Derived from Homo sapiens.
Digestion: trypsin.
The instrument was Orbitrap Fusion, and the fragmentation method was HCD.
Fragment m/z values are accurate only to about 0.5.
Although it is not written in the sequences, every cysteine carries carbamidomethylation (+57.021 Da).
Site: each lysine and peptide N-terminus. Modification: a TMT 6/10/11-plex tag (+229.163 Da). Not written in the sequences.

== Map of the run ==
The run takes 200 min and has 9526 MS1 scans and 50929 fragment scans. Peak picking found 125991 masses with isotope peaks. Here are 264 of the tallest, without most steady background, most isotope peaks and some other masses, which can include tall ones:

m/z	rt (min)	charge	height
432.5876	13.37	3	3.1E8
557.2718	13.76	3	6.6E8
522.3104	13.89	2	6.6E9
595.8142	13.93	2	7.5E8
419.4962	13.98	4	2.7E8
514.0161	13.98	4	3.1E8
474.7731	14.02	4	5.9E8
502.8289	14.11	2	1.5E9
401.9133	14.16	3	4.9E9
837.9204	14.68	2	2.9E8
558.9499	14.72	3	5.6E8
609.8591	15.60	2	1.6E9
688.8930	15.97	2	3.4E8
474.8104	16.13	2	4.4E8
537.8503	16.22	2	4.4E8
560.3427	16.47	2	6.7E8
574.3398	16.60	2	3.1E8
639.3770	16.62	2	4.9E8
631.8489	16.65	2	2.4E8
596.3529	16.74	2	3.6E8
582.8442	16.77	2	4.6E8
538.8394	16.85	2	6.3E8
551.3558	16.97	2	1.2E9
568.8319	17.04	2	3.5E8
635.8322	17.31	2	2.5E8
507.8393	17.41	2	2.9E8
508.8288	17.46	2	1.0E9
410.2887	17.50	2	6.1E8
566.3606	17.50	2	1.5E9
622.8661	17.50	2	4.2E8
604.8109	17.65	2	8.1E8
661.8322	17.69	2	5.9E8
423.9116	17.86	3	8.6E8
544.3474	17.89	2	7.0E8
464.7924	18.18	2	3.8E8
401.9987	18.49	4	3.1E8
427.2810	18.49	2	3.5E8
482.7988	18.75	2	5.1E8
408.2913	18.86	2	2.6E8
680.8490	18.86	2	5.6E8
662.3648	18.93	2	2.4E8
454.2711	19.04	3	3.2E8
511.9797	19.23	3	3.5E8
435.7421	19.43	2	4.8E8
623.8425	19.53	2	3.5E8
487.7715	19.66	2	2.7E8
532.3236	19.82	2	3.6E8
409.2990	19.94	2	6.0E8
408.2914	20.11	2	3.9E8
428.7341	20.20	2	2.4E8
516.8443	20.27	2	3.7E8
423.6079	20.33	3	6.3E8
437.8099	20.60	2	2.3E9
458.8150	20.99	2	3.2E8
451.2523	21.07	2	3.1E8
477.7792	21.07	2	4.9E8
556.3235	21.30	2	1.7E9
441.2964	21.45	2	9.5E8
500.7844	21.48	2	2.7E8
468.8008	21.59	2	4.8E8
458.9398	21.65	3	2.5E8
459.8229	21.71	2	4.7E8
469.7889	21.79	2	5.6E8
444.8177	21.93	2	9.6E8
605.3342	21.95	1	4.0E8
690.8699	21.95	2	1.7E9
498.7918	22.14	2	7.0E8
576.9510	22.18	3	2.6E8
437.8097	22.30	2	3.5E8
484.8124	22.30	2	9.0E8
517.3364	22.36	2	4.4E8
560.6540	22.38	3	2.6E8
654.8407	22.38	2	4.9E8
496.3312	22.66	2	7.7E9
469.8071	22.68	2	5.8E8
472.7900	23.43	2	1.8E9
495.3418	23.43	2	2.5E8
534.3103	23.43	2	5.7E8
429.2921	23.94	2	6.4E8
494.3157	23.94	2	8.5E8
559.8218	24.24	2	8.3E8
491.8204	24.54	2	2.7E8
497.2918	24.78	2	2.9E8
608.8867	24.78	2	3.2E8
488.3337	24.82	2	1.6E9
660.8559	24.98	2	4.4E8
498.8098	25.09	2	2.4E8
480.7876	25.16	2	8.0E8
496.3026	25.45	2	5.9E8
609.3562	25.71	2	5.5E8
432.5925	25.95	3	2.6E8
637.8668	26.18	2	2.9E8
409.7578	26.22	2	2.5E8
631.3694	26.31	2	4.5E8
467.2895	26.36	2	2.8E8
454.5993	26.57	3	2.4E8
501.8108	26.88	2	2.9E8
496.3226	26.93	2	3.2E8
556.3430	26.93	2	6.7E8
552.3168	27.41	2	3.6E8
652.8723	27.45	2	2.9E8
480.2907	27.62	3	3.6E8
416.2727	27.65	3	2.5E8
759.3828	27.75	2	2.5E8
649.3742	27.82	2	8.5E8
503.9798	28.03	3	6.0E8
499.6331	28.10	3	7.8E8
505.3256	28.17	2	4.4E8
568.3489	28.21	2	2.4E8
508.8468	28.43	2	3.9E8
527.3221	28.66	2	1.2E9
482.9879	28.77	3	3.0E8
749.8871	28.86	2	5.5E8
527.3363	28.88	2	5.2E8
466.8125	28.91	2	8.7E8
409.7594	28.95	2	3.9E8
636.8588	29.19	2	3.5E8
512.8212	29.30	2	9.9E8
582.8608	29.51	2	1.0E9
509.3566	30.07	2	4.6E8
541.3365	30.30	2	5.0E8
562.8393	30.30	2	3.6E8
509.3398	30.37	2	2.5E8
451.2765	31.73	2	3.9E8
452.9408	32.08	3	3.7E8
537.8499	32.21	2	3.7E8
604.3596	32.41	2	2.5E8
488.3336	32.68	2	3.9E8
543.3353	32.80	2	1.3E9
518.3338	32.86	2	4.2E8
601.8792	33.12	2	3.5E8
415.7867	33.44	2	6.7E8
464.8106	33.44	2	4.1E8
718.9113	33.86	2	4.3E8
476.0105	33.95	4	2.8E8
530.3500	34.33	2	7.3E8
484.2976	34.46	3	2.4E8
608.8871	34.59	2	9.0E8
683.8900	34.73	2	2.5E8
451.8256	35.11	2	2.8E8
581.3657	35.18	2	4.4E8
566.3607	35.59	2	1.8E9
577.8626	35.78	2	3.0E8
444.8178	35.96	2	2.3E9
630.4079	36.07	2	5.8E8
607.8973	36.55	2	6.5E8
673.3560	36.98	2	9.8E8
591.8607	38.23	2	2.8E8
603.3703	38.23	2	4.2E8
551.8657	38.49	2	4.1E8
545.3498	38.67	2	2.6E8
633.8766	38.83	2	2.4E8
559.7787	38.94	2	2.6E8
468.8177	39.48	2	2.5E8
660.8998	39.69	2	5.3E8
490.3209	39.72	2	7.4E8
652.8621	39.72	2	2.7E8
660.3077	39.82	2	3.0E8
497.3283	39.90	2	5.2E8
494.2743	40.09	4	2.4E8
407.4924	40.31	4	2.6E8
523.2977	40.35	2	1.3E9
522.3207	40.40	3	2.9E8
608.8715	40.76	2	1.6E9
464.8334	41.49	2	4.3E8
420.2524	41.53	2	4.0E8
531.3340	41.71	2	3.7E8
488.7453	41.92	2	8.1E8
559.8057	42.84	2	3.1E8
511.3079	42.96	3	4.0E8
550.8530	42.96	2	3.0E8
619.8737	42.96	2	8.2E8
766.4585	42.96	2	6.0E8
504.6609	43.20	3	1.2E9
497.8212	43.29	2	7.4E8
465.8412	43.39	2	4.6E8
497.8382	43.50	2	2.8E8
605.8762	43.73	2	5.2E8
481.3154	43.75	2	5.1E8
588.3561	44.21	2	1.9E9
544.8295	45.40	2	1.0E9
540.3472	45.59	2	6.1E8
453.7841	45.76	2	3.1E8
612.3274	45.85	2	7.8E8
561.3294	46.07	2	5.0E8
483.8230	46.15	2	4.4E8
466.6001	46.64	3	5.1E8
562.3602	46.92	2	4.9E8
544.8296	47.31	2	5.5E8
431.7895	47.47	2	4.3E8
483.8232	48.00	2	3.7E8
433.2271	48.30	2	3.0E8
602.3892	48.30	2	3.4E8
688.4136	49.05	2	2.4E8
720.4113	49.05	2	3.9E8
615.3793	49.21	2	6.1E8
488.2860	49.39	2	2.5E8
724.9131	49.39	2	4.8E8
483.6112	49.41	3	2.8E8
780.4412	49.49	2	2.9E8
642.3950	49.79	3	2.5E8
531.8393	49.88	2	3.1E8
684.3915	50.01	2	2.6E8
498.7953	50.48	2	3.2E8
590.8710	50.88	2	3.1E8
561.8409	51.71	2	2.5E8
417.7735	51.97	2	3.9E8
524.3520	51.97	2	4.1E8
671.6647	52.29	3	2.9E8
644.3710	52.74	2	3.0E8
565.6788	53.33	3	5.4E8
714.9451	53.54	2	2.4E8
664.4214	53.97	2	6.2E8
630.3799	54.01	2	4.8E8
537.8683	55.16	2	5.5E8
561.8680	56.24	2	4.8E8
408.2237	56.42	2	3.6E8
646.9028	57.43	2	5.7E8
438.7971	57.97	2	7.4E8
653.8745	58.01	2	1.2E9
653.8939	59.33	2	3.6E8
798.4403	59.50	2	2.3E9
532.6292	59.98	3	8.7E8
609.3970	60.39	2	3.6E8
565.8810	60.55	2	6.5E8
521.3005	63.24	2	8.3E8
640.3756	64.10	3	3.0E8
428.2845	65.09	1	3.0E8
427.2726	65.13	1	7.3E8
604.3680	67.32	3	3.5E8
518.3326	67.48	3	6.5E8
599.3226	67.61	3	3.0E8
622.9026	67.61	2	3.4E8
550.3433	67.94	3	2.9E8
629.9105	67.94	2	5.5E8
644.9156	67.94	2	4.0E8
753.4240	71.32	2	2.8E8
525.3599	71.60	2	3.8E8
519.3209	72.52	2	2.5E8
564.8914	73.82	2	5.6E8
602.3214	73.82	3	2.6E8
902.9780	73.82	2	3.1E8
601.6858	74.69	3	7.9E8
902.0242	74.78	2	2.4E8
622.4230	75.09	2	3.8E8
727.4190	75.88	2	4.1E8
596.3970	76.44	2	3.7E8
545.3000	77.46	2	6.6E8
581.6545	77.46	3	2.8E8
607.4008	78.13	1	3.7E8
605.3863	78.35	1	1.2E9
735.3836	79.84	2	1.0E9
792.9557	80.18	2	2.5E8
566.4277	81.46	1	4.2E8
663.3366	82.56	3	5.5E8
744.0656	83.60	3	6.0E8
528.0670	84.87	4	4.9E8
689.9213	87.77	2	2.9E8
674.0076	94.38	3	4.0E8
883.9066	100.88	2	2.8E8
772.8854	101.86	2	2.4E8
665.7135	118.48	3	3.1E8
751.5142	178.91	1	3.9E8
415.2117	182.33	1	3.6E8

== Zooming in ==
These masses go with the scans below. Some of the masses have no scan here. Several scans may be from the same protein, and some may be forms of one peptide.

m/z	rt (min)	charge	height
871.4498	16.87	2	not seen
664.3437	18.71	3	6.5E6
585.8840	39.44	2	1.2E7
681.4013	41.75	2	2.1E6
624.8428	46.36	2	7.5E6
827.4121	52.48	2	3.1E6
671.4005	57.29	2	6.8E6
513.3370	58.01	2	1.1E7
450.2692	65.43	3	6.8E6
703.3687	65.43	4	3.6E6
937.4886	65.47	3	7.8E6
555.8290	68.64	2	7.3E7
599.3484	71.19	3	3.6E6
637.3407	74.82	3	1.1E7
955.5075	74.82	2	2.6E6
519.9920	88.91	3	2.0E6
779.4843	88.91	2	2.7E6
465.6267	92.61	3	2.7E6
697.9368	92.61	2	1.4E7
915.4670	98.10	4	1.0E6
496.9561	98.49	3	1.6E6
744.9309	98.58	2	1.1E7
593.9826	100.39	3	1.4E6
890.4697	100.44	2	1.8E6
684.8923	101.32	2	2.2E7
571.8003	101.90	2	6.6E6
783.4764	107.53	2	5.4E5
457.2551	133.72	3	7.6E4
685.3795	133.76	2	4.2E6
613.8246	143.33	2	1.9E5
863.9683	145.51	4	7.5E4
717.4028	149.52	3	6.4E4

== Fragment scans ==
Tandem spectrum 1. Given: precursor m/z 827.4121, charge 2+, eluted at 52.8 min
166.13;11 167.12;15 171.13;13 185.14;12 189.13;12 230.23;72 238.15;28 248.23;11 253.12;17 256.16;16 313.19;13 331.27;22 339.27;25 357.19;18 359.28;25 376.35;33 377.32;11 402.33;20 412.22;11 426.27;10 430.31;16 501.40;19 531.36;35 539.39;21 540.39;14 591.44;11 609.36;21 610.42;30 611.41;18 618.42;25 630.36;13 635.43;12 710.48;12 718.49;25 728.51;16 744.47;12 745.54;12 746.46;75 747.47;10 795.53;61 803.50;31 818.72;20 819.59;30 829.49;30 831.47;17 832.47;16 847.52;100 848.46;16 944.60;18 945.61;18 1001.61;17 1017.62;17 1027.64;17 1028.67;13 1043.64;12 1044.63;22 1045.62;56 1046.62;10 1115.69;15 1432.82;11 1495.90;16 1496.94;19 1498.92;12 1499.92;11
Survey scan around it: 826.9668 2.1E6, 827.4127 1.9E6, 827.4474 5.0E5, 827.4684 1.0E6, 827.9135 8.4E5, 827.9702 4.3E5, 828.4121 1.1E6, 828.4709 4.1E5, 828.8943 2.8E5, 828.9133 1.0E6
Peptide candidates:
#1 TAESQTPTPSATSF 99%
From: Double-stranded RNA-specific adenosine deaminase (ADAR, P55265)
Fragment annotation: y1 (166.13), y2 (253.12), y6 (609.36), y7 (710.48), b1 (331.27), b2 (402.33), b3 (531.36), b4 (618.42), b5 (746.46), b6 (847.52), b7 (944.60), b8 (1045.62), b5-H2O (728.51), b6-H2O (829.49), b8-H2O (1027.64), a5 (718.49), a8 (1017.62), parent-H2O++ (818.72), b5 isotope (747.47), b6 isotope (848.46), b8-H2O isotope (1028.67), b8 isotope (1046.62)

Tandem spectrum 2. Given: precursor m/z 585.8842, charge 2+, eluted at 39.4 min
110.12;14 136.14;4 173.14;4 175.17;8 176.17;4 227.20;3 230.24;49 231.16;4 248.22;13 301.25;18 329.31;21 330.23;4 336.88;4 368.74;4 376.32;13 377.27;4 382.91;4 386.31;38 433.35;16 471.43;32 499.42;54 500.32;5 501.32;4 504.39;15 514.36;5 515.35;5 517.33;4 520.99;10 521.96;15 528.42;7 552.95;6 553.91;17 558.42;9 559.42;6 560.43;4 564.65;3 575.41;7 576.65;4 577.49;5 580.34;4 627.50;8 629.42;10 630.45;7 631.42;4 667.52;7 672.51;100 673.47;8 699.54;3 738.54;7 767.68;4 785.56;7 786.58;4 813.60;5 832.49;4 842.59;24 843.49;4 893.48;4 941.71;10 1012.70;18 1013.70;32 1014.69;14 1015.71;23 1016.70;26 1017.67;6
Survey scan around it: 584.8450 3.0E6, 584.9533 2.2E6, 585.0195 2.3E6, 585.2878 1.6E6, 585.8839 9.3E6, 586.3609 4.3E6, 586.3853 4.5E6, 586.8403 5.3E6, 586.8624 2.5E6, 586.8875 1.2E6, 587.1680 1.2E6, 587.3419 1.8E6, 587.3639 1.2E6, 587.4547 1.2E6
Peptide candidates:
#1 VGLPAAGK 99%
From: Heterogeneous nuclear ribonucleoprotein U-like protein 1 (HNRNPUL1, Q9BUJ2)
Fragment annotation: y1 (376.32), y2 (433.35), y3 (504.39), y4 (575.41), y5 (672.51), y5++ (336.88), y6 (785.56), y7 (842.59), b1 (329.31), b2 (386.31), b3 (499.42), b5 (667.52), b6 (738.54), y4-NH3 (558.42), a1 (301.25), a3 (471.43), y1 isotope (377.27), b3 isotope (500.32), y5 isotope (673.47), y6 isotope (786.58), y7 isotope (843.49)

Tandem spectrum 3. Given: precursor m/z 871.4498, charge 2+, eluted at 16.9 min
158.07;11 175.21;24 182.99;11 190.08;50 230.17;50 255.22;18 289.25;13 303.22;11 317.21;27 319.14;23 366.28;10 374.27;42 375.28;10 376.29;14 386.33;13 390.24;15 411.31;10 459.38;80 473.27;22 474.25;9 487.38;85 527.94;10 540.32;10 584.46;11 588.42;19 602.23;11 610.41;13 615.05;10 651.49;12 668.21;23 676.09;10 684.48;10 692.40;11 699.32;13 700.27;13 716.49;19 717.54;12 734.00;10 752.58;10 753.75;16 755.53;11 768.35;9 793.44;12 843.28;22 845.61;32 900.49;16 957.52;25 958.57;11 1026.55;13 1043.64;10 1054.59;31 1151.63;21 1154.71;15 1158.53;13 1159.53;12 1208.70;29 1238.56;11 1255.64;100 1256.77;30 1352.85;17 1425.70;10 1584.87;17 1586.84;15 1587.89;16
Peptide candidates:
#1 SGLPPSEEQPTSQR 99%
From: Endoplasmic reticulum transmembrane helix translocase (ATP13A1, Q9HD20)
Fragment annotation: y1 (175.21), y2 (303.22), y3 (390.24), y5 (588.42), y6 (716.49), y7 (845.61), y10 (1158.53), y11 (1255.64), y13 (1425.70), b1 (317.21), b2 (374.27), b3 (487.38), b4 (584.46), b8 (1026.55), b9 (1154.71), b11 (1352.85), y4-H2O (473.27), y8-NH3 (957.52), y12-H2O++ (676.09), a1 (289.25), a3 (459.38), b2 isotope (375.28), y4-H2O isotope (474.25), y8-NH3 isotope (958.57), y10 isotope (1159.53), y11 isotope (1256.77)

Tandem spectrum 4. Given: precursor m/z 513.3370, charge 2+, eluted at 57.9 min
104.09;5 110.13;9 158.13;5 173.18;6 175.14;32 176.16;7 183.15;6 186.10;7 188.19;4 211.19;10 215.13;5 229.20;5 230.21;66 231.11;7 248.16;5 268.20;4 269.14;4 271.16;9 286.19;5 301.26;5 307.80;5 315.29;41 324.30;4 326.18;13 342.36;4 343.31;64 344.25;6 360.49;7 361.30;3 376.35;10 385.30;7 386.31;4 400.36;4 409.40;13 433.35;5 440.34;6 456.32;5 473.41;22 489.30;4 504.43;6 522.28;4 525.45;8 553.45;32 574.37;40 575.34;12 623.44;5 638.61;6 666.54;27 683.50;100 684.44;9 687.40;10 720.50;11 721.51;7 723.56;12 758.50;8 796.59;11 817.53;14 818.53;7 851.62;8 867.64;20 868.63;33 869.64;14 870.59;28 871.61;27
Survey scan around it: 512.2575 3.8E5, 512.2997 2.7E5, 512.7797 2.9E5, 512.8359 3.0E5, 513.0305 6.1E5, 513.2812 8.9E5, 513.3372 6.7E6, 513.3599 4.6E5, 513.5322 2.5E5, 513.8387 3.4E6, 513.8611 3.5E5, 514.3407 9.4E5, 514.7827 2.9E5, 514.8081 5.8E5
Peptide candidates:
#1 LPLLGQR 99%
From: Torsin-3A (TOR3A, Q9H497)
Fragment annotation: y1 (175.14), y4 (473.41), y6 (683.50), b1 (343.31), b2 (440.34), b3 (553.45), b4 (666.54), b5 (723.56), b6 (851.62), y1-NH3 (158.13), y2-NH3 (286.19), y4-NH3 (456.32), a1 (315.29), a3 (525.45), parent-H2O++ (504.43), y6 isotope (684.44)

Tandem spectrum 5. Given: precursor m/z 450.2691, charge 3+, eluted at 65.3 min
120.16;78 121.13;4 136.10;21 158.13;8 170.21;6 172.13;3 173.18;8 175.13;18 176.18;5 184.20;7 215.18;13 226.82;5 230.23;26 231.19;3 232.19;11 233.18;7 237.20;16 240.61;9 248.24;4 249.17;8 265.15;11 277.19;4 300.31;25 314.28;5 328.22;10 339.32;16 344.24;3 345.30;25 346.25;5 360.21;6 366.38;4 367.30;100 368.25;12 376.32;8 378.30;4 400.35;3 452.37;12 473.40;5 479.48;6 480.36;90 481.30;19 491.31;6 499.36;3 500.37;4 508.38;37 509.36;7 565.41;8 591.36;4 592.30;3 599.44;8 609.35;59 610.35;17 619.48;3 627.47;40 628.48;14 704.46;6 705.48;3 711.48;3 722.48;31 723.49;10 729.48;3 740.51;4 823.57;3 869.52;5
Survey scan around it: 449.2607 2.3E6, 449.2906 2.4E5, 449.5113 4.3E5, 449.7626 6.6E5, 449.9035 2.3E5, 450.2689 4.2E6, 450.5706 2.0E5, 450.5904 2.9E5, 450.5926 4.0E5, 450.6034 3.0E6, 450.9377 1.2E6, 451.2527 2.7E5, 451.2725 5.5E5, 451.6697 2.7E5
Peptide candidates:
#1 HLFLTYLGR 99%
From: Transcription termination factor 3, mitochondrial (MTERF3, Q96E29)
Fragment annotation: y1 (175.13), y2 (232.19), y3 (345.30), y3++ (173.18), y4 (508.38), y5 (609.35), y6 (722.48), y7 (869.52), b1 (367.30), b1++ (184.20), b2 (480.36), b2++ (240.61), b3 (627.47), b3++ (314.28), b4 (740.51), y1-NH3 (158.13), y2-NH3 (215.18), y3-NH3 (328.22), y5-H2O (591.36), y6-H2O (704.46), b5-H2O (823.57), a1 (339.32), a2 (452.37), a3 (599.44), imm(F) (120.16), imm(Y) (136.10), b1 isotope (368.25), b2 isotope (481.30), y4 isotope (509.36), y5 isotope (610.35), b3 isotope (628.48), y6 isotope (723.49)

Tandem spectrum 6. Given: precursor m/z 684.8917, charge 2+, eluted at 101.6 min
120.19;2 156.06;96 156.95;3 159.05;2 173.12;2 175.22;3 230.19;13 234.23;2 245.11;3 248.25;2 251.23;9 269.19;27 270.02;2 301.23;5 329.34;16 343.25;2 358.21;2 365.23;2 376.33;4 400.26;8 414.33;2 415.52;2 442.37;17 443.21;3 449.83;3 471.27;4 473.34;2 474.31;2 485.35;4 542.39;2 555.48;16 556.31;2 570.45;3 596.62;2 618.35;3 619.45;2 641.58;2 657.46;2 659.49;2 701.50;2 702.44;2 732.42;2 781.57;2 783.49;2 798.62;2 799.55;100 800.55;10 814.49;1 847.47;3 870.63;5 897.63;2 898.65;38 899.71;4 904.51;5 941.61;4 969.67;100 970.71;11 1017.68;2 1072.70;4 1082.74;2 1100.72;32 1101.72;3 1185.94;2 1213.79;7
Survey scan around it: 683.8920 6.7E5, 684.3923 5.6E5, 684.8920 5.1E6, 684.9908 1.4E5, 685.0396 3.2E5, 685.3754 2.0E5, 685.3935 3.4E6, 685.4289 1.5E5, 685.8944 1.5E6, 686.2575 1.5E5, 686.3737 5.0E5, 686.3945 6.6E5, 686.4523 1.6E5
Peptide candidates:
#1 VILEDVAMLH 99%
From: Bifunctional glutamate/proline--tRNA ligase (EPRS1, P07814)
Fragment annotation: y1 (156.06), y2 (269.19), y3 (400.26), y4 (471.27), y5 (570.45), y6++ (343.25), b1 (329.34), b2 (442.37), b3 (555.48), b5 (799.55), b6 (898.65), b7 (969.67), b8 (1100.72), b9 (1213.79), y2-H2O (251.23), b5-H2O (781.57), a1 (301.23), a2 (414.33), a6 (870.63), a7 (941.61), a8 (1072.70), b2 isotope (443.21), b3 isotope (556.31), b5 isotope (800.55), b6 isotope (899.71), b7 isotope (970.71), b8 isotope (1101.72)

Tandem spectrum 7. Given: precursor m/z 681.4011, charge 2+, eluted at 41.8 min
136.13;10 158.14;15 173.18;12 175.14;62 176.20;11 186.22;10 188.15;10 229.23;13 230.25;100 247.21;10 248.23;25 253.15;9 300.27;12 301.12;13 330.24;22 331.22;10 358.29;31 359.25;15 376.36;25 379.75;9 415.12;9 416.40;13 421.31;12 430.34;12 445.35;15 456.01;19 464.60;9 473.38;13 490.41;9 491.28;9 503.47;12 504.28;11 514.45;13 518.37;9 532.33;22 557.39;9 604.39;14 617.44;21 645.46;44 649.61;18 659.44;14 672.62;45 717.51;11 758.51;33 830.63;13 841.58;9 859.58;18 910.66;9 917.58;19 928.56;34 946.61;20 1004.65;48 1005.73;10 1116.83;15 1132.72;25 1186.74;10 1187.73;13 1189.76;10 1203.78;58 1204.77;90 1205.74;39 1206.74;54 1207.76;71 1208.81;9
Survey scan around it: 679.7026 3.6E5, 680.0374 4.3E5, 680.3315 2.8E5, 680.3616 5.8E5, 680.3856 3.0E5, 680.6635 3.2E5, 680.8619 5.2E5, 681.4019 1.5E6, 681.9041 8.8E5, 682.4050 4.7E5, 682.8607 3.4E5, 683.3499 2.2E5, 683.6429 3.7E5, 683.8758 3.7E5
Peptide candidates:
#1 QSSLLTSVAAR 99%
From: Isoleucine--tRNA ligase, mitochondrial (IARS2, Q9NSE4)
Fragment annotation: y1 (175.14), y4 (416.40), y6 (604.39), y7 (717.51), y8 (830.63), y9 (917.58), y10 (1004.65), b1 (358.29), b2 (445.35), b3 (532.33), b4 (645.46), b5 (758.51), b6 (859.58), b7 (946.61), b9 (1116.83), b10 (1187.73), y1-NH3 (158.14), b6-H2O (841.58), b7-H2O (928.56), a1 (330.24), a4 (617.44), parent-H2O++ (672.62), y10 isotope (1005.73)

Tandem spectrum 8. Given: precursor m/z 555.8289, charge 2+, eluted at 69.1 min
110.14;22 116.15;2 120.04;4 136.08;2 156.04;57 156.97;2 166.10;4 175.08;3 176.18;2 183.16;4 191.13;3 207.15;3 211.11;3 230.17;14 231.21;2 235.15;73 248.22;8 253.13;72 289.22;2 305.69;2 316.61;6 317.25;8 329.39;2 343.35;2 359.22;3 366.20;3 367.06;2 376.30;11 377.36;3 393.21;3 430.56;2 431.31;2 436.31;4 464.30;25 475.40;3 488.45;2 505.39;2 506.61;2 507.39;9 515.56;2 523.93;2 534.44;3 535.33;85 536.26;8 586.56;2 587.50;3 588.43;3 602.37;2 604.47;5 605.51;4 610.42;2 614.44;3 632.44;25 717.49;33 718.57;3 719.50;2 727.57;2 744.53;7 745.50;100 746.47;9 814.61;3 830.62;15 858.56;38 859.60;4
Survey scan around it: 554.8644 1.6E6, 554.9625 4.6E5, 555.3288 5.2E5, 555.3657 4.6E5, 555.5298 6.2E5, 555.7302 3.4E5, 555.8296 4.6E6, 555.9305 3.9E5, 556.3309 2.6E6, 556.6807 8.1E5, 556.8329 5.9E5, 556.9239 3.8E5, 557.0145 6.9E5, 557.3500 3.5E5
Peptide candidates:
#1 SFAPILPH 99%
From: Isoleucine--tRNA ligase, mitochondrial (IARS2, Q9NSE4)
Fragment annotation: y1 (156.04), y2 (253.13), y3 (366.20), b1 (317.25), b2 (464.30), b3 (535.33), b4 (632.44), b5 (745.50), b6 (858.56), y2-H2O (235.15), b4-H2O (614.44), a1 (289.22), a2 (436.31), a3 (507.39), a5 (717.49), a6 (830.62), imm(H) (110.14), imm(F) (120.04), b3 isotope (536.26), b5 isotope (746.47), b6 isotope (859.60)

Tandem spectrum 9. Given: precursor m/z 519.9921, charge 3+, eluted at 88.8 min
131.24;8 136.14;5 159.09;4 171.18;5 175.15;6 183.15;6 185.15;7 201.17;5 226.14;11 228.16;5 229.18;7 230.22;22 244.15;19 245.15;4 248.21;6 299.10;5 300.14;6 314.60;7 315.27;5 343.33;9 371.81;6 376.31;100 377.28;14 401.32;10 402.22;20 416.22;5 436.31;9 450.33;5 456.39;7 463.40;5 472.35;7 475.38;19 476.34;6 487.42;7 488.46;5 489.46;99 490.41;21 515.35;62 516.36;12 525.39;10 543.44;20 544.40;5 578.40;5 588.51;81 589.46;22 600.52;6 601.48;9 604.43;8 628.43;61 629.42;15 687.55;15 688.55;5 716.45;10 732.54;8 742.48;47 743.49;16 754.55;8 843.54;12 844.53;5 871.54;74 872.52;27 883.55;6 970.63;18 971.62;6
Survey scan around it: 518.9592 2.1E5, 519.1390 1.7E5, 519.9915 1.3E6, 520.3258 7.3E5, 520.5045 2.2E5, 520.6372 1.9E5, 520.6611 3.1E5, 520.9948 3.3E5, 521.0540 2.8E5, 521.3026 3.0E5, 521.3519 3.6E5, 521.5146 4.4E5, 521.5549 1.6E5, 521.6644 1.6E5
Peptide candidates:
#1 GDIINEVVLK 99%
From: Torsin-3A (TOR3A, Q9H497)
Fragment annotation: y1 (376.31), y2 (489.46), y3 (588.51), y4 (687.55), b2 (402.22), b3 (515.35), b4 (628.43), b5 (742.48), b5++ (371.81), b6 (871.54), b6++ (436.31), b7 (970.63), y2-NH3 (472.35), a3 (487.42), y1 isotope (377.28), y2 isotope (490.41), b3 isotope (516.36), y3 isotope (589.46), b4 isotope (629.42), y4 isotope (688.55), b5 isotope (743.49), b6 isotope (872.52), b7 isotope (971.62)

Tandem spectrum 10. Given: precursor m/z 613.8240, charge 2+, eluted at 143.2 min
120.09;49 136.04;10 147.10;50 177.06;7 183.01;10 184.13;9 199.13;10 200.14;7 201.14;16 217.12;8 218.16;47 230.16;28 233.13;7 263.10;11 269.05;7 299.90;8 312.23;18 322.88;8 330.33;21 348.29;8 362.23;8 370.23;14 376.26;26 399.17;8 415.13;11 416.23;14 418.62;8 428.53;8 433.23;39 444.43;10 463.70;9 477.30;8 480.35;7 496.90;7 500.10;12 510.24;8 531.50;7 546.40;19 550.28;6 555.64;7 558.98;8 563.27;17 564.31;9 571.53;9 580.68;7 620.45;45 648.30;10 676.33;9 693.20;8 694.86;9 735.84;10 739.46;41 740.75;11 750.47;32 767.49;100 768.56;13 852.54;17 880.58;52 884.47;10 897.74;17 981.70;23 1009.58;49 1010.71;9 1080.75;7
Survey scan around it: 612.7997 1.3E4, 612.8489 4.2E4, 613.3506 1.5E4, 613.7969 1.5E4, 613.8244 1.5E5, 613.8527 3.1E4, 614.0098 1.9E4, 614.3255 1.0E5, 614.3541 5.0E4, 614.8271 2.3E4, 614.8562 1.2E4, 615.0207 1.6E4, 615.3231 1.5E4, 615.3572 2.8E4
Peptide candidates:
#1 WFGFLEAQ 99%
From: Bifunctional glutamate/proline--tRNA ligase (EPRS1, P07814)
Fragment annotation: y1 (147.10), y2 (218.16), b1 (416.23), b2 (563.27), b3 (620.45), b4 (767.49), b5 (880.58), b6 (1009.58), b7 (1080.75), y2-NH3 (201.14), a5 (852.54), imm(F) (120.09), b4 isotope (768.56), b6 isotope (1010.71)

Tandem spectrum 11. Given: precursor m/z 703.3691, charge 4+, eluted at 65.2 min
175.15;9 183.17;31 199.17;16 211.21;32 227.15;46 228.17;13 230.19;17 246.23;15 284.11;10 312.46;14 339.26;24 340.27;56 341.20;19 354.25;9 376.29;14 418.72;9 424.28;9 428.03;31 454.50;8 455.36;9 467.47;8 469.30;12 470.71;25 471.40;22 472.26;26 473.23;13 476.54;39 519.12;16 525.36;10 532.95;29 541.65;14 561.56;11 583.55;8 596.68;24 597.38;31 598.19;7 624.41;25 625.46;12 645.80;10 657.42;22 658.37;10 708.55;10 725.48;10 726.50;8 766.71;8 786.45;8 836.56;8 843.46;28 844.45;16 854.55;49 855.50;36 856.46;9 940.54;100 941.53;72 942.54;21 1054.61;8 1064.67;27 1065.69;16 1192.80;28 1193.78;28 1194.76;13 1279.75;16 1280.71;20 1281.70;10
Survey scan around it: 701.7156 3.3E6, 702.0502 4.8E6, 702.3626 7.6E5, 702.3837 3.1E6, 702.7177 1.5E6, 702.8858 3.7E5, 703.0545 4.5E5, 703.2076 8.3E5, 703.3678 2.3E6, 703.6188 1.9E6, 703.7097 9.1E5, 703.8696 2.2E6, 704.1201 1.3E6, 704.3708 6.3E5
Peptide candidates:
#1 GHTVTEPIQPLEPELPGEGQPEAR 99%
From: DNA-directed RNA polymerase I subunit RPA34 (POLR1G, O15446)
Fragment annotation: y1 (175.15), y2 (246.23), y4 (472.26), y6 (657.42), y7 (786.45), y8 (843.46), y9 (940.54), y12 (1279.75), b2 (424.28), b3 (525.36), b4 (624.41), b5 (725.48), b6 (854.55), b6++ (428.03), b7++ (476.54), b8 (1064.67), b8++ (532.95), b9 (1192.80), b12++ (766.71), y4-H2O (454.50), b6-H2O (836.56), b7-H2O++ (467.47), b4 isotope (625.46), y6 isotope (658.37), y8 isotope (844.45), y9 isotope (941.53), b8 isotope (1065.69)

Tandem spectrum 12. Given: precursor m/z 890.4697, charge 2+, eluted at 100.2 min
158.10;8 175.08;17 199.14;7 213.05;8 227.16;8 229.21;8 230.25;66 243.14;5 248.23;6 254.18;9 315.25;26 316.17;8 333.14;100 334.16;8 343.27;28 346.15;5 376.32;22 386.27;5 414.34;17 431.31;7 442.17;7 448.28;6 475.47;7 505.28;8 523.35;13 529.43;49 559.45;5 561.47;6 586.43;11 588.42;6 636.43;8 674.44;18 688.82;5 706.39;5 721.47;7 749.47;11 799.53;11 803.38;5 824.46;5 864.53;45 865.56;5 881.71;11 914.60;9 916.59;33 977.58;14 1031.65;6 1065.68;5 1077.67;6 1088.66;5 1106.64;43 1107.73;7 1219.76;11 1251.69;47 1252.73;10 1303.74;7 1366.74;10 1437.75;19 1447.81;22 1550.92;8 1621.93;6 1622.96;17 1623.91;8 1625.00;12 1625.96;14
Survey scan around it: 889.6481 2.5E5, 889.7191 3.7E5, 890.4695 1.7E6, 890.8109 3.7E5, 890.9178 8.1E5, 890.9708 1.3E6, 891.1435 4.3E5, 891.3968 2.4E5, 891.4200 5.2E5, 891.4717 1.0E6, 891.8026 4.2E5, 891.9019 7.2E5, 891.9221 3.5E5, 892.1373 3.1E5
Peptide candidates:
#1 LADGYDLEILDGTR 99%
From: Double-stranded RNA-specific adenosine deaminase (ADAR, P55265)
Fragment annotation: y1 (175.08), y3 (333.14), y4 (448.28), y5 (561.47), y6 (674.44), y7 (803.38), y8 (916.59), y9 (1031.65), y11 (1251.69), y12 (1366.74), y13 (1437.75), b1 (343.27), b2 (414.34), b3 (529.43), b4 (586.43), b5 (749.47), b6 (864.53), b7 (977.58), b8 (1106.64), b9 (1219.76), b11 (1447.81), y1-NH3 (158.10), y4-NH3 (431.31), b8-H2O (1088.66), a2 (386.27), a5 (721.47), a1 or y3-H2O (315.25), parent-H2O++ (881.71), b6 isotope (865.56), b8 isotope (1107.73), y11 isotope (1252.73)

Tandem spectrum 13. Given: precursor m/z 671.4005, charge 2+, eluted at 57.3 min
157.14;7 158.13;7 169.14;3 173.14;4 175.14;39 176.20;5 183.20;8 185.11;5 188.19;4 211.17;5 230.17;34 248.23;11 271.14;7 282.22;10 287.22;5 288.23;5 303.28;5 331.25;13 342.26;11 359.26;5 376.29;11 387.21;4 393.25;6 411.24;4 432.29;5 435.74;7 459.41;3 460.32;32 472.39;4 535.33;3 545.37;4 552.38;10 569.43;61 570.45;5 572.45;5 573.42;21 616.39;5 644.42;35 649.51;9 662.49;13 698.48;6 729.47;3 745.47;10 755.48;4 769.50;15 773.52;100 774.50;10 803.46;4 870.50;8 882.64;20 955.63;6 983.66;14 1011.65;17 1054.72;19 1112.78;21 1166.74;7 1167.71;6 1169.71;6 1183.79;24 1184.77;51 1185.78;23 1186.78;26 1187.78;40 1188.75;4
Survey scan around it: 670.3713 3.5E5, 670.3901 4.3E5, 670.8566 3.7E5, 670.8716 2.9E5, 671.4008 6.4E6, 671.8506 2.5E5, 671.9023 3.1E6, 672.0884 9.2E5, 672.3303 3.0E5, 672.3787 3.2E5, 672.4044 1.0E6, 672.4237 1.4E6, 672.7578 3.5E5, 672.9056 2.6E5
Peptide candidates:
#1 TELAEPIAIR 99%
From: Bifunctional glutamate/proline--tRNA ligase (EPRS1, P07814)
Fragment annotation: y1 (175.14), y2 (288.23), y3 (359.26), y4 (472.39), y5 (569.43), y6 (698.48), y7 (769.50), y8 (882.64), y9 (1011.65), b1 (331.25), b2 (460.32), b3 (573.42), b4 (644.42), b5 (773.52), b6 (870.50), b7 (983.66), b8 (1054.72), b9 (1167.71), y1-H2O (157.14), y2-NH3 (271.14), y3-NH3 (342.26), y5-NH3 (552.38), y7-H2O++ (376.29), b5-H2O (755.48), a1 (303.28), a2 (432.29), a3 (545.37), a4 (616.39), a5 (745.47), a7 (955.63), parent-H2O++ (662.49), y5 isotope (570.45), b5 isotope (774.50)

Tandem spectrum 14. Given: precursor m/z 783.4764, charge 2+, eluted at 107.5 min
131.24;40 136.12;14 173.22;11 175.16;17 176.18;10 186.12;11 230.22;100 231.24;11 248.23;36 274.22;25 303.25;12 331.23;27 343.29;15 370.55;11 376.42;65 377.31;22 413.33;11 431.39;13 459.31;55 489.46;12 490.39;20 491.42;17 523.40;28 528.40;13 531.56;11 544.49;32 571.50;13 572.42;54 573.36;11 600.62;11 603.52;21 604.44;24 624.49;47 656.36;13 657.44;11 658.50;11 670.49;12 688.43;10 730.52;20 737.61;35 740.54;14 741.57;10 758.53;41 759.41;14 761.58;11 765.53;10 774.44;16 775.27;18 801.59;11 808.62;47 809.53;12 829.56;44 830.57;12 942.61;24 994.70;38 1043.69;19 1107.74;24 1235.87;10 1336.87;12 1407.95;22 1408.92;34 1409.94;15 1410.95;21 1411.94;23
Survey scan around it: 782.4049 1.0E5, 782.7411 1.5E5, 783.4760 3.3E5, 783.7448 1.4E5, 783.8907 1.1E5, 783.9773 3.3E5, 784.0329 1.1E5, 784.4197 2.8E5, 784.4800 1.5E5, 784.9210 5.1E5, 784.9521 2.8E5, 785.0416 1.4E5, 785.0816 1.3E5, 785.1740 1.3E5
Peptide candidates:
#1 TQLWALTFK 99%
From: Mediator of RNA polymerase II transcription subunit 23 (MED23, Q9ULK4)
Fragment annotation: y1 (376.42), y2 (523.40), y3 (624.49), y4 (737.61), y5 (808.62), y6 (994.70), y7 (1107.74), y8 (1235.87), b1 (331.23), b2 (459.31), b3 (572.42), b4 (758.53), b5 (829.56), b6 (942.61), b7 (1043.69), b4-H2O (740.54), a1 (303.25), a2 (431.39), a3 (544.49), a4 (730.52), a5 (801.59), parent-H2O++ (774.44), y1 isotope (377.31), b3 isotope (573.36), b4 isotope (759.41), y5 isotope (809.53), b5 isotope (830.57)

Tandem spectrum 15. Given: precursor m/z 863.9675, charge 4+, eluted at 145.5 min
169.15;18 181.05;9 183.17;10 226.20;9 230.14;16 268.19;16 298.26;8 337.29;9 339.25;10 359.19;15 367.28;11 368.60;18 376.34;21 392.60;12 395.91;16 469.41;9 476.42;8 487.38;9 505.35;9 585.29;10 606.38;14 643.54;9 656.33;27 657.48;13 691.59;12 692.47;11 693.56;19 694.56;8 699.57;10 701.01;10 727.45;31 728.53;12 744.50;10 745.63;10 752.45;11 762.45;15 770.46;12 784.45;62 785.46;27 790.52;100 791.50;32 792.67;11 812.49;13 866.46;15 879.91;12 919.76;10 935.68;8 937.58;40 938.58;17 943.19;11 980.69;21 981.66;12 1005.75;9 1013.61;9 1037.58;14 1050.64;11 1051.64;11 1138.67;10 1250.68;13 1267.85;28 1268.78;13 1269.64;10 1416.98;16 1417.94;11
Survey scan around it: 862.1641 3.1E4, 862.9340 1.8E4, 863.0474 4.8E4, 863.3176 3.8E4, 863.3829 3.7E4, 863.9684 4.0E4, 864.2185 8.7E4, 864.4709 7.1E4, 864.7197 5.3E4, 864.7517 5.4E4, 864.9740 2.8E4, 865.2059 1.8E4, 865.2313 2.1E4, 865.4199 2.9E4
Peptide candidates:
#1 EPEAAGPVGTEPTVETLEPLGVLFPSTT[+27.9949]K 85%
#2 EPEAAGPVGTEPTVETLEPLGVLFPST[+27.9949]TK 5%
From: DNA-directed RNA polymerase I subunit RPA34 (POLR1G, O15446)
Fragment annotation for the leading candidate: y1 (376.34), y2 (505.35), y3 (606.38), y4 (693.56), y5 (790.52), y5++ (395.91), y6 (937.58), y6++ (469.41), y7 (1050.64), y11 (1416.98), b1 (359.19), b3 (585.29), b4 (656.33), b5 (727.45), b6 (784.45), b8 (980.69), b9 (1037.58), b10 (1138.67), y2-H2O (487.38), b4 isotope (657.48), y4 isotope (694.56), b5 isotope (728.53), b6 isotope (785.46), y5 isotope (791.50), y6 isotope (938.58), b8 isotope (981.66), y11 isotope (1417.94)

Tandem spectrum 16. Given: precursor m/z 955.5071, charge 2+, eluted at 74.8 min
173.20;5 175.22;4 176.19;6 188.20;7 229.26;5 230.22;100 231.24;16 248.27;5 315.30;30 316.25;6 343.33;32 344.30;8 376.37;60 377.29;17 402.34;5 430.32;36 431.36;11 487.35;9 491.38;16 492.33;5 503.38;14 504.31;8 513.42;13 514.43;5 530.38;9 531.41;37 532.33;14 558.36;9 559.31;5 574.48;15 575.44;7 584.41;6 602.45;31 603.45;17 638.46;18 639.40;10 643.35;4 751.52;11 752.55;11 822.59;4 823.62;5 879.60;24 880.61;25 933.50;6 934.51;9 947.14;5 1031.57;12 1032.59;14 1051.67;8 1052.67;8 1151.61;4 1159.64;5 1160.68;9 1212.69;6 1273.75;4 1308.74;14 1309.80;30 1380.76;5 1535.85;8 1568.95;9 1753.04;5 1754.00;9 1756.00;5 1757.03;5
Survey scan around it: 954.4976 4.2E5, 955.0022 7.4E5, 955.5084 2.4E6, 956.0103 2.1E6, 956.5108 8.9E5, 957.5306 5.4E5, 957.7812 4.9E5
Peptide candidates:
#1 ISTAPCGDGALFDK 99%
From: Double-stranded RNA-specific adenosine deaminase (ADAR, P55265)
Fragment annotation: y1 (376.37), y2 (491.38), y3 (638.46), y4 (751.52), y5 (822.59), y6 (879.60), y8 (1051.67), y10 (1308.74), b1 (343.33), b2 (430.32), b3 (531.41), b4 (602.45), b8 (1031.57), b10 (1159.64), b3-H2O (513.42), b4-H2O (584.41), a1 (315.30), a2 (402.34), a3 (503.38), a4 (574.48), y1 isotope (377.29), b2 isotope (431.36), y2 isotope (492.33), b3-H2O isotope (514.43), b3 isotope (532.33)

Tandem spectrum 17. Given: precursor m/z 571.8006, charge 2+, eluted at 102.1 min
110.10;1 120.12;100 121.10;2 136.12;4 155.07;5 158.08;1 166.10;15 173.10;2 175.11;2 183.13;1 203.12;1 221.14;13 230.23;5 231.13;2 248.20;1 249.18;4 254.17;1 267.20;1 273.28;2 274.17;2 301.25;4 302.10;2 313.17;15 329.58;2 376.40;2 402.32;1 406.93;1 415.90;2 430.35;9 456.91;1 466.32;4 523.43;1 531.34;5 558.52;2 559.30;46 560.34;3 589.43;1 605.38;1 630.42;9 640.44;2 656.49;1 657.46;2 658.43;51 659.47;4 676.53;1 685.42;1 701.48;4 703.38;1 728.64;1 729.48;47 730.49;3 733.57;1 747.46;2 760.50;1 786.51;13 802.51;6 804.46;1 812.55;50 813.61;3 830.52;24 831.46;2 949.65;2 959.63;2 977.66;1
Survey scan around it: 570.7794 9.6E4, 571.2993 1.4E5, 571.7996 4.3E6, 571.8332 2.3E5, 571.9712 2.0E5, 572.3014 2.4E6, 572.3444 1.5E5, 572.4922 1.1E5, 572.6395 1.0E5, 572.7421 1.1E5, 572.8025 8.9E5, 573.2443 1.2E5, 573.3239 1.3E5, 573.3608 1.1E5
Peptide candidates:
#1 AEEVATFF 99%
From: DNA topoisomerase 1 (TOP1, P11387)
Fragment annotation: y1 (166.10), y2 (313.17), b1 (301.25), b2 (430.35), b3 (559.30), b4 (658.43), b5 (729.48), b6 (830.52), b4-H2O (640.44), b6-H2O (812.55), a3 (531.34), a4 (630.42), a5 (701.48), a6 (802.51), imm(F) (120.12), b3 isotope (560.34), b4 isotope (659.47), b5 isotope (730.49), b6-H2O isotope (813.61), b6 isotope (831.46)

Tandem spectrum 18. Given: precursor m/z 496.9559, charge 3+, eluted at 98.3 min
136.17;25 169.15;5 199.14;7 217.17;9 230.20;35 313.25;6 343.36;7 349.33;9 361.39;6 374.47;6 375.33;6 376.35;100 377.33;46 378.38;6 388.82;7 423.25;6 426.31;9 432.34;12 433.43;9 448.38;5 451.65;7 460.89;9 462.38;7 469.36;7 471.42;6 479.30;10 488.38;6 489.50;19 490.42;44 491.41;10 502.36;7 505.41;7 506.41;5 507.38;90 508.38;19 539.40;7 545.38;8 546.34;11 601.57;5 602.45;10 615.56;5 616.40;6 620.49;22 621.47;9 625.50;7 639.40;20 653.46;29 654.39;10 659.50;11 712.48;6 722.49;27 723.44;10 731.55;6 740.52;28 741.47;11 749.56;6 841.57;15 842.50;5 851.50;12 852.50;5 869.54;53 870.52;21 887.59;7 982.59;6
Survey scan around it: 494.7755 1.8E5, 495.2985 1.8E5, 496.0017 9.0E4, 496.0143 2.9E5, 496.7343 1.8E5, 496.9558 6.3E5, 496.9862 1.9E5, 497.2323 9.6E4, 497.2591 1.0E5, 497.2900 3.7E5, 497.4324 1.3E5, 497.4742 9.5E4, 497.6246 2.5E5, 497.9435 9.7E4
Peptide candidates:
#1 FLYSELMK 99%
From: Double-stranded RNA-specific adenosine deaminase (ADAR, P55265)
Fragment annotation: y1 (376.35), y2 (507.38), y3 (620.49), y4 (749.56), y4++ (375.33), b2 (490.42), b3 (653.46), b4 (740.52), b5 (869.54), b6 (982.59), y3-H2O (602.45), y4-H2O (731.55), b4-H2O (722.49), b5-H2O (851.50), b5-H2O++ (426.31), a1 (349.33), a2 (462.38), a3 (625.50), imm(Y) (136.17), b2 isotope (491.41), y2 isotope (508.38), y3 isotope (621.47), b3 isotope (654.39), b4-H2O isotope (723.44), b4 isotope (741.47), b5-H2O isotope (852.50), b5 isotope (870.52)

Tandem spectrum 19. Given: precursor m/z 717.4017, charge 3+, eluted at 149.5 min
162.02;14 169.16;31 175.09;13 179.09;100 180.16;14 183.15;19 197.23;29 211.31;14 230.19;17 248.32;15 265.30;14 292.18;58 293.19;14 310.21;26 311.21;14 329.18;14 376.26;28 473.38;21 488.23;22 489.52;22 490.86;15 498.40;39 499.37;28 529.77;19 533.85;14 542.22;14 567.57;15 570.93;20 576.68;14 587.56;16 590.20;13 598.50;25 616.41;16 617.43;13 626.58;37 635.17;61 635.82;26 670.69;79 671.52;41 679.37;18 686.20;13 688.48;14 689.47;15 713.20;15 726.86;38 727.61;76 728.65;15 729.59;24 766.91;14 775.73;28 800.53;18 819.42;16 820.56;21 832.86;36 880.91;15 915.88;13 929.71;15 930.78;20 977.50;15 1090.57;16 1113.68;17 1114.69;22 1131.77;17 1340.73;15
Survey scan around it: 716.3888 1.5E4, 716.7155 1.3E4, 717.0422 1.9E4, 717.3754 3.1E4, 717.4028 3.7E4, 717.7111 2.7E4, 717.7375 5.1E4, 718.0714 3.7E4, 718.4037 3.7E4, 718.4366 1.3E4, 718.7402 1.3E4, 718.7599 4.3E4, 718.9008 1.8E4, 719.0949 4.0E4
Peptide candidates:
#1 VTWLAETTHALPIPVIC 99%
From: Bifunctional glutamate/proline--tRNA ligase (EPRS1, P07814)
Fragment annotation: y1 (179.09), y2 (292.18), y4 (488.23), b1 (329.18), b3 (616.41), b4 (729.59), b5 (800.53), b6 (929.71), b8 (1131.77), b9++ (635.17), b10++ (670.69), b11++ (726.86), b12++ (775.73), b14++ (880.91), b8-H2O (1113.68)

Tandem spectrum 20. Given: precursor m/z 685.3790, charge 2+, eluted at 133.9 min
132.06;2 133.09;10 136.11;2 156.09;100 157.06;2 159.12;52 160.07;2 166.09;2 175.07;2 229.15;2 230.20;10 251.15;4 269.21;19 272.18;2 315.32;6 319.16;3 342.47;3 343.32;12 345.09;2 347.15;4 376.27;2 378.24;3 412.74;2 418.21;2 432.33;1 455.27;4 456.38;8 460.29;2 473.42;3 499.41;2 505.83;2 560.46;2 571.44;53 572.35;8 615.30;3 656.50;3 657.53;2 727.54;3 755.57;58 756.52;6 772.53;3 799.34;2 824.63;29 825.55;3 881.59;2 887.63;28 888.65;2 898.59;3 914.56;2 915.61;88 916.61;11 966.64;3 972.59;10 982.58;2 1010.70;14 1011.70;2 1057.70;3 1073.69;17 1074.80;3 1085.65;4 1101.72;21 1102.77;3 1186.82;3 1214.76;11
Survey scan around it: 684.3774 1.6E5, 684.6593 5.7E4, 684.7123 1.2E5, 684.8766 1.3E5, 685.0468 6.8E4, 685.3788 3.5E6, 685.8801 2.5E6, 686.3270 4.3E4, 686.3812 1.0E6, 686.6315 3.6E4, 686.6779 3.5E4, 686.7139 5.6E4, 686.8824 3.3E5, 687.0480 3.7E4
Peptide candidates:
#1 LLDIACWIH 99%
From: Cathepsin D (CTSD, P07339)
Fragment annotation: y1 (156.09), y2 (269.21), y3 (455.27), y4 (615.30), b1 (343.32), b2 (456.38), b3 (571.44), b5 (755.57), b6 (915.61), b7 (1101.72), b8 (1214.76), y2-H2O (251.15), b6-NH3 (898.59), a1 (315.32), a4 (656.50), a5 (727.54), a6 (887.63), a7 (1073.69), a8 (1186.82), imm(W) (159.12), b3 isotope (572.35), b5 isotope (756.52), b6 isotope (916.61), b7 isotope (1102.77)

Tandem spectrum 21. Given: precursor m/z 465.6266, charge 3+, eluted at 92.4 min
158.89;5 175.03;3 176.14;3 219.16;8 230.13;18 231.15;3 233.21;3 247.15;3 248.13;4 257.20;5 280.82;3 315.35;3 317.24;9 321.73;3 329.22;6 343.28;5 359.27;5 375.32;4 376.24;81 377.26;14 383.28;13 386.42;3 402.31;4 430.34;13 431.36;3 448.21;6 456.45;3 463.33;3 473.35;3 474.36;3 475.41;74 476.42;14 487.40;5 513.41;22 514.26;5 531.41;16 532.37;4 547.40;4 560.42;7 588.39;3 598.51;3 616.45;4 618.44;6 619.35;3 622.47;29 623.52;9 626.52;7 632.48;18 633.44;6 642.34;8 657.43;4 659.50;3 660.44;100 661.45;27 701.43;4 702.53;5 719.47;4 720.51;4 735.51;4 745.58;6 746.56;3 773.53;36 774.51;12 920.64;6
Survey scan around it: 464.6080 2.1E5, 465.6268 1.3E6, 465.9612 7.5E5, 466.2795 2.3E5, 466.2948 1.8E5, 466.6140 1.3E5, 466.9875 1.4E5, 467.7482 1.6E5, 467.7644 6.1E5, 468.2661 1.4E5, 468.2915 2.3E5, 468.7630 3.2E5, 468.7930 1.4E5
Peptide candidates:
#1 SLTELFVK 99%
From: CCA tRNA nucleotidyltransferase 1, mitochondrial (TRNT1, Q96Q11)
Fragment annotation: y1 (376.24), y2 (475.41), y3 (622.47), y4 (735.51), b1 (317.24), b2 (430.34), b3 (531.41), b4 (660.44), b5 (773.53), b6 (920.64), b3-H2O (513.41), a2 (402.31), a4 (632.48), y1 isotope (377.26), b2 isotope (431.36), y2 isotope (476.42), b3-H2O isotope (514.26), b3 isotope (532.37), y3 isotope (623.52), b4 isotope (661.45), b5 isotope (774.51)

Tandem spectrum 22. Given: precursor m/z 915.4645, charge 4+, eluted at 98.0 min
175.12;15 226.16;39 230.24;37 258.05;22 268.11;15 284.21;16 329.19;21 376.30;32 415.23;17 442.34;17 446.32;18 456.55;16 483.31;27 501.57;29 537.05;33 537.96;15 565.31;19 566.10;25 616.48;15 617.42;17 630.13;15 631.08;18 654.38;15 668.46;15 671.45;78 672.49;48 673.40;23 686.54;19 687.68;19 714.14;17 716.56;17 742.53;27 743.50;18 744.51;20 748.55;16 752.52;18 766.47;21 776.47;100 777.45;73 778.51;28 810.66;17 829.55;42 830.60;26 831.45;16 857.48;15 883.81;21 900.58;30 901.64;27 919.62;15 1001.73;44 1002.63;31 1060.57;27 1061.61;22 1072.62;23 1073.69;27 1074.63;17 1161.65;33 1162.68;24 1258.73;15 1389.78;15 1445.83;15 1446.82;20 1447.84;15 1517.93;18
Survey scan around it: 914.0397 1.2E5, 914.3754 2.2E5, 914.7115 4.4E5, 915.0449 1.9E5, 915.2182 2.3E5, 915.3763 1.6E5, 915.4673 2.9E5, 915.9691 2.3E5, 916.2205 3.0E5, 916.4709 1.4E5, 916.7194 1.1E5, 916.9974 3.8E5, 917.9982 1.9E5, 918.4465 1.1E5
Peptide candidates:
#1 VLSSCPQAGEATLLAPSTEAGGGLTCASAPQGTLR with an M+1 precursor 80%
From: DNA-directed RNA polymerase I subunit RPA34 (POLR1G, O15446), if the peptide is right
Fragment annotation: y1 (175.12), y4 (446.32), y6 (671.45), y7 (742.53), y8 (829.55), y9 (900.58), y10 (1060.57), y11 (1161.65), y15 (1445.83), y21++ (1001.73), b1 (329.19), b2 (442.34), b4 (616.48), b5 (776.47), b8 (1072.62), b8++ (537.05), b10 (1258.73), y6-NH3 (654.38), y8 isotope (830.60), y10 isotope (1061.61), y11 isotope (1162.68)

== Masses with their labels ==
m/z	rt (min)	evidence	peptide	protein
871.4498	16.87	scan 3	SGLPPSEEQPTSQR	ATP13A1
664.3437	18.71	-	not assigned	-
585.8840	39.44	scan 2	VGLPAAGK	HNRNPUL1
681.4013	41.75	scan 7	QSSLLTSVAAR	IARS2
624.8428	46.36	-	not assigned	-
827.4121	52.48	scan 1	TAESQTPTPSATSF	ADAR
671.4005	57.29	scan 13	TELAEPIAIR	EPRS1
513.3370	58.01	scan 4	LPLLGQR	TOR3A
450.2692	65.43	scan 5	HLFLTYLGR	MTERF3
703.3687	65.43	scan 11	GHTVTEPIQPLEPELPGEGQPEAR	POLR1G
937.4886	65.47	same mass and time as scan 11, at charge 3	GHTVTEPIQPLEPELPGEGQPEAR	POLR1G
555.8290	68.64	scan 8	SFAPILPH	IARS2
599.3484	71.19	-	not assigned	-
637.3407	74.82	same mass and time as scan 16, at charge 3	ISTAPCGDGALFDK	ADAR
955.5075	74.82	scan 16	ISTAPCGDGALFDK	ADAR
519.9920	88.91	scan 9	GDIINEVVLK	TOR3A
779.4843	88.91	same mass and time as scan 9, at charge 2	GDIINEVVLK	TOR3A
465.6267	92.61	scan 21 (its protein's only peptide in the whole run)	SLTELFVK	TRNT1 (rests on one peptide)
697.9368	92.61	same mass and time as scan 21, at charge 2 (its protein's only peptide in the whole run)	SLTELFVK	TRNT1 (rests on one peptide)
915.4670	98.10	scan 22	VLSSCPQAGEATLLAPSTEAGGGLTCASAPQGTLR with an M+1 precursor (uncertain)	POLR1G, if the peptide is right
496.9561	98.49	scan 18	FLYSELMK	ADAR
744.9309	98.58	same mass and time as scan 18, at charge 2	FLYSELMK	ADAR
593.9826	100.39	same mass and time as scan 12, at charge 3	LADGYDLEILDGTR	ADAR
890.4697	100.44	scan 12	LADGYDLEILDGTR	ADAR
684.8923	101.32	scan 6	VILEDVAMLH	EPRS1
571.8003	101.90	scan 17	AEEVATFF	TOP1
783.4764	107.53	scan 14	TQLWALTFK	MED23
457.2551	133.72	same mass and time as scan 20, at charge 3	LLDIACWIH	CTSD
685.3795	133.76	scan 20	LLDIACWIH	CTSD
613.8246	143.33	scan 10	WFGFLEAQ	EPRS1
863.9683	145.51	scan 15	EPEAAGPVGTEPTVETLEPLGVLFPSTT[+27.9949]K (site uncertain)	POLR1G
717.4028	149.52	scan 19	VTWLAETTHALPIPVIC	EPRS1

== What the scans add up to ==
- Scans 1, 12, 16 and 18: 4 peptides of Double-stranded RNA-specific adenosine deaminase (ADAR, P55265). These scans cover residues 596-609, 922-929, 961-974 and 1130-1143 of its 1226 residues.
- Scans 4 and 9: 2 peptides of Torsin-3A (TOR3A, Q9H497). These scans cover residues 90-96 and 277-286 of its 397 residues.
- Scans 6, 10, 13 and 19: 4 peptides of Bifunctional glutamate/proline--tRNA ligase (EPRS1, P07814). These scans cover residues 150-157, 251-260, 607-623 and 1110-1119 of its 1512 residues.
- Scans 7 and 8: 2 peptides of Isoleucine--tRNA ligase, mitochondrial (IARS2, Q9NSE4). These scans cover residues 633-643 and 833-840 of its 1012 residues.
- Scans 11 and 15: 2 peptides of DNA-directed RNA polymerase I subunit RPA34 (POLR1G, O15446). These scans cover residues 223-251 and 431-454 of its 510 residues. Scan 22 may belong here too.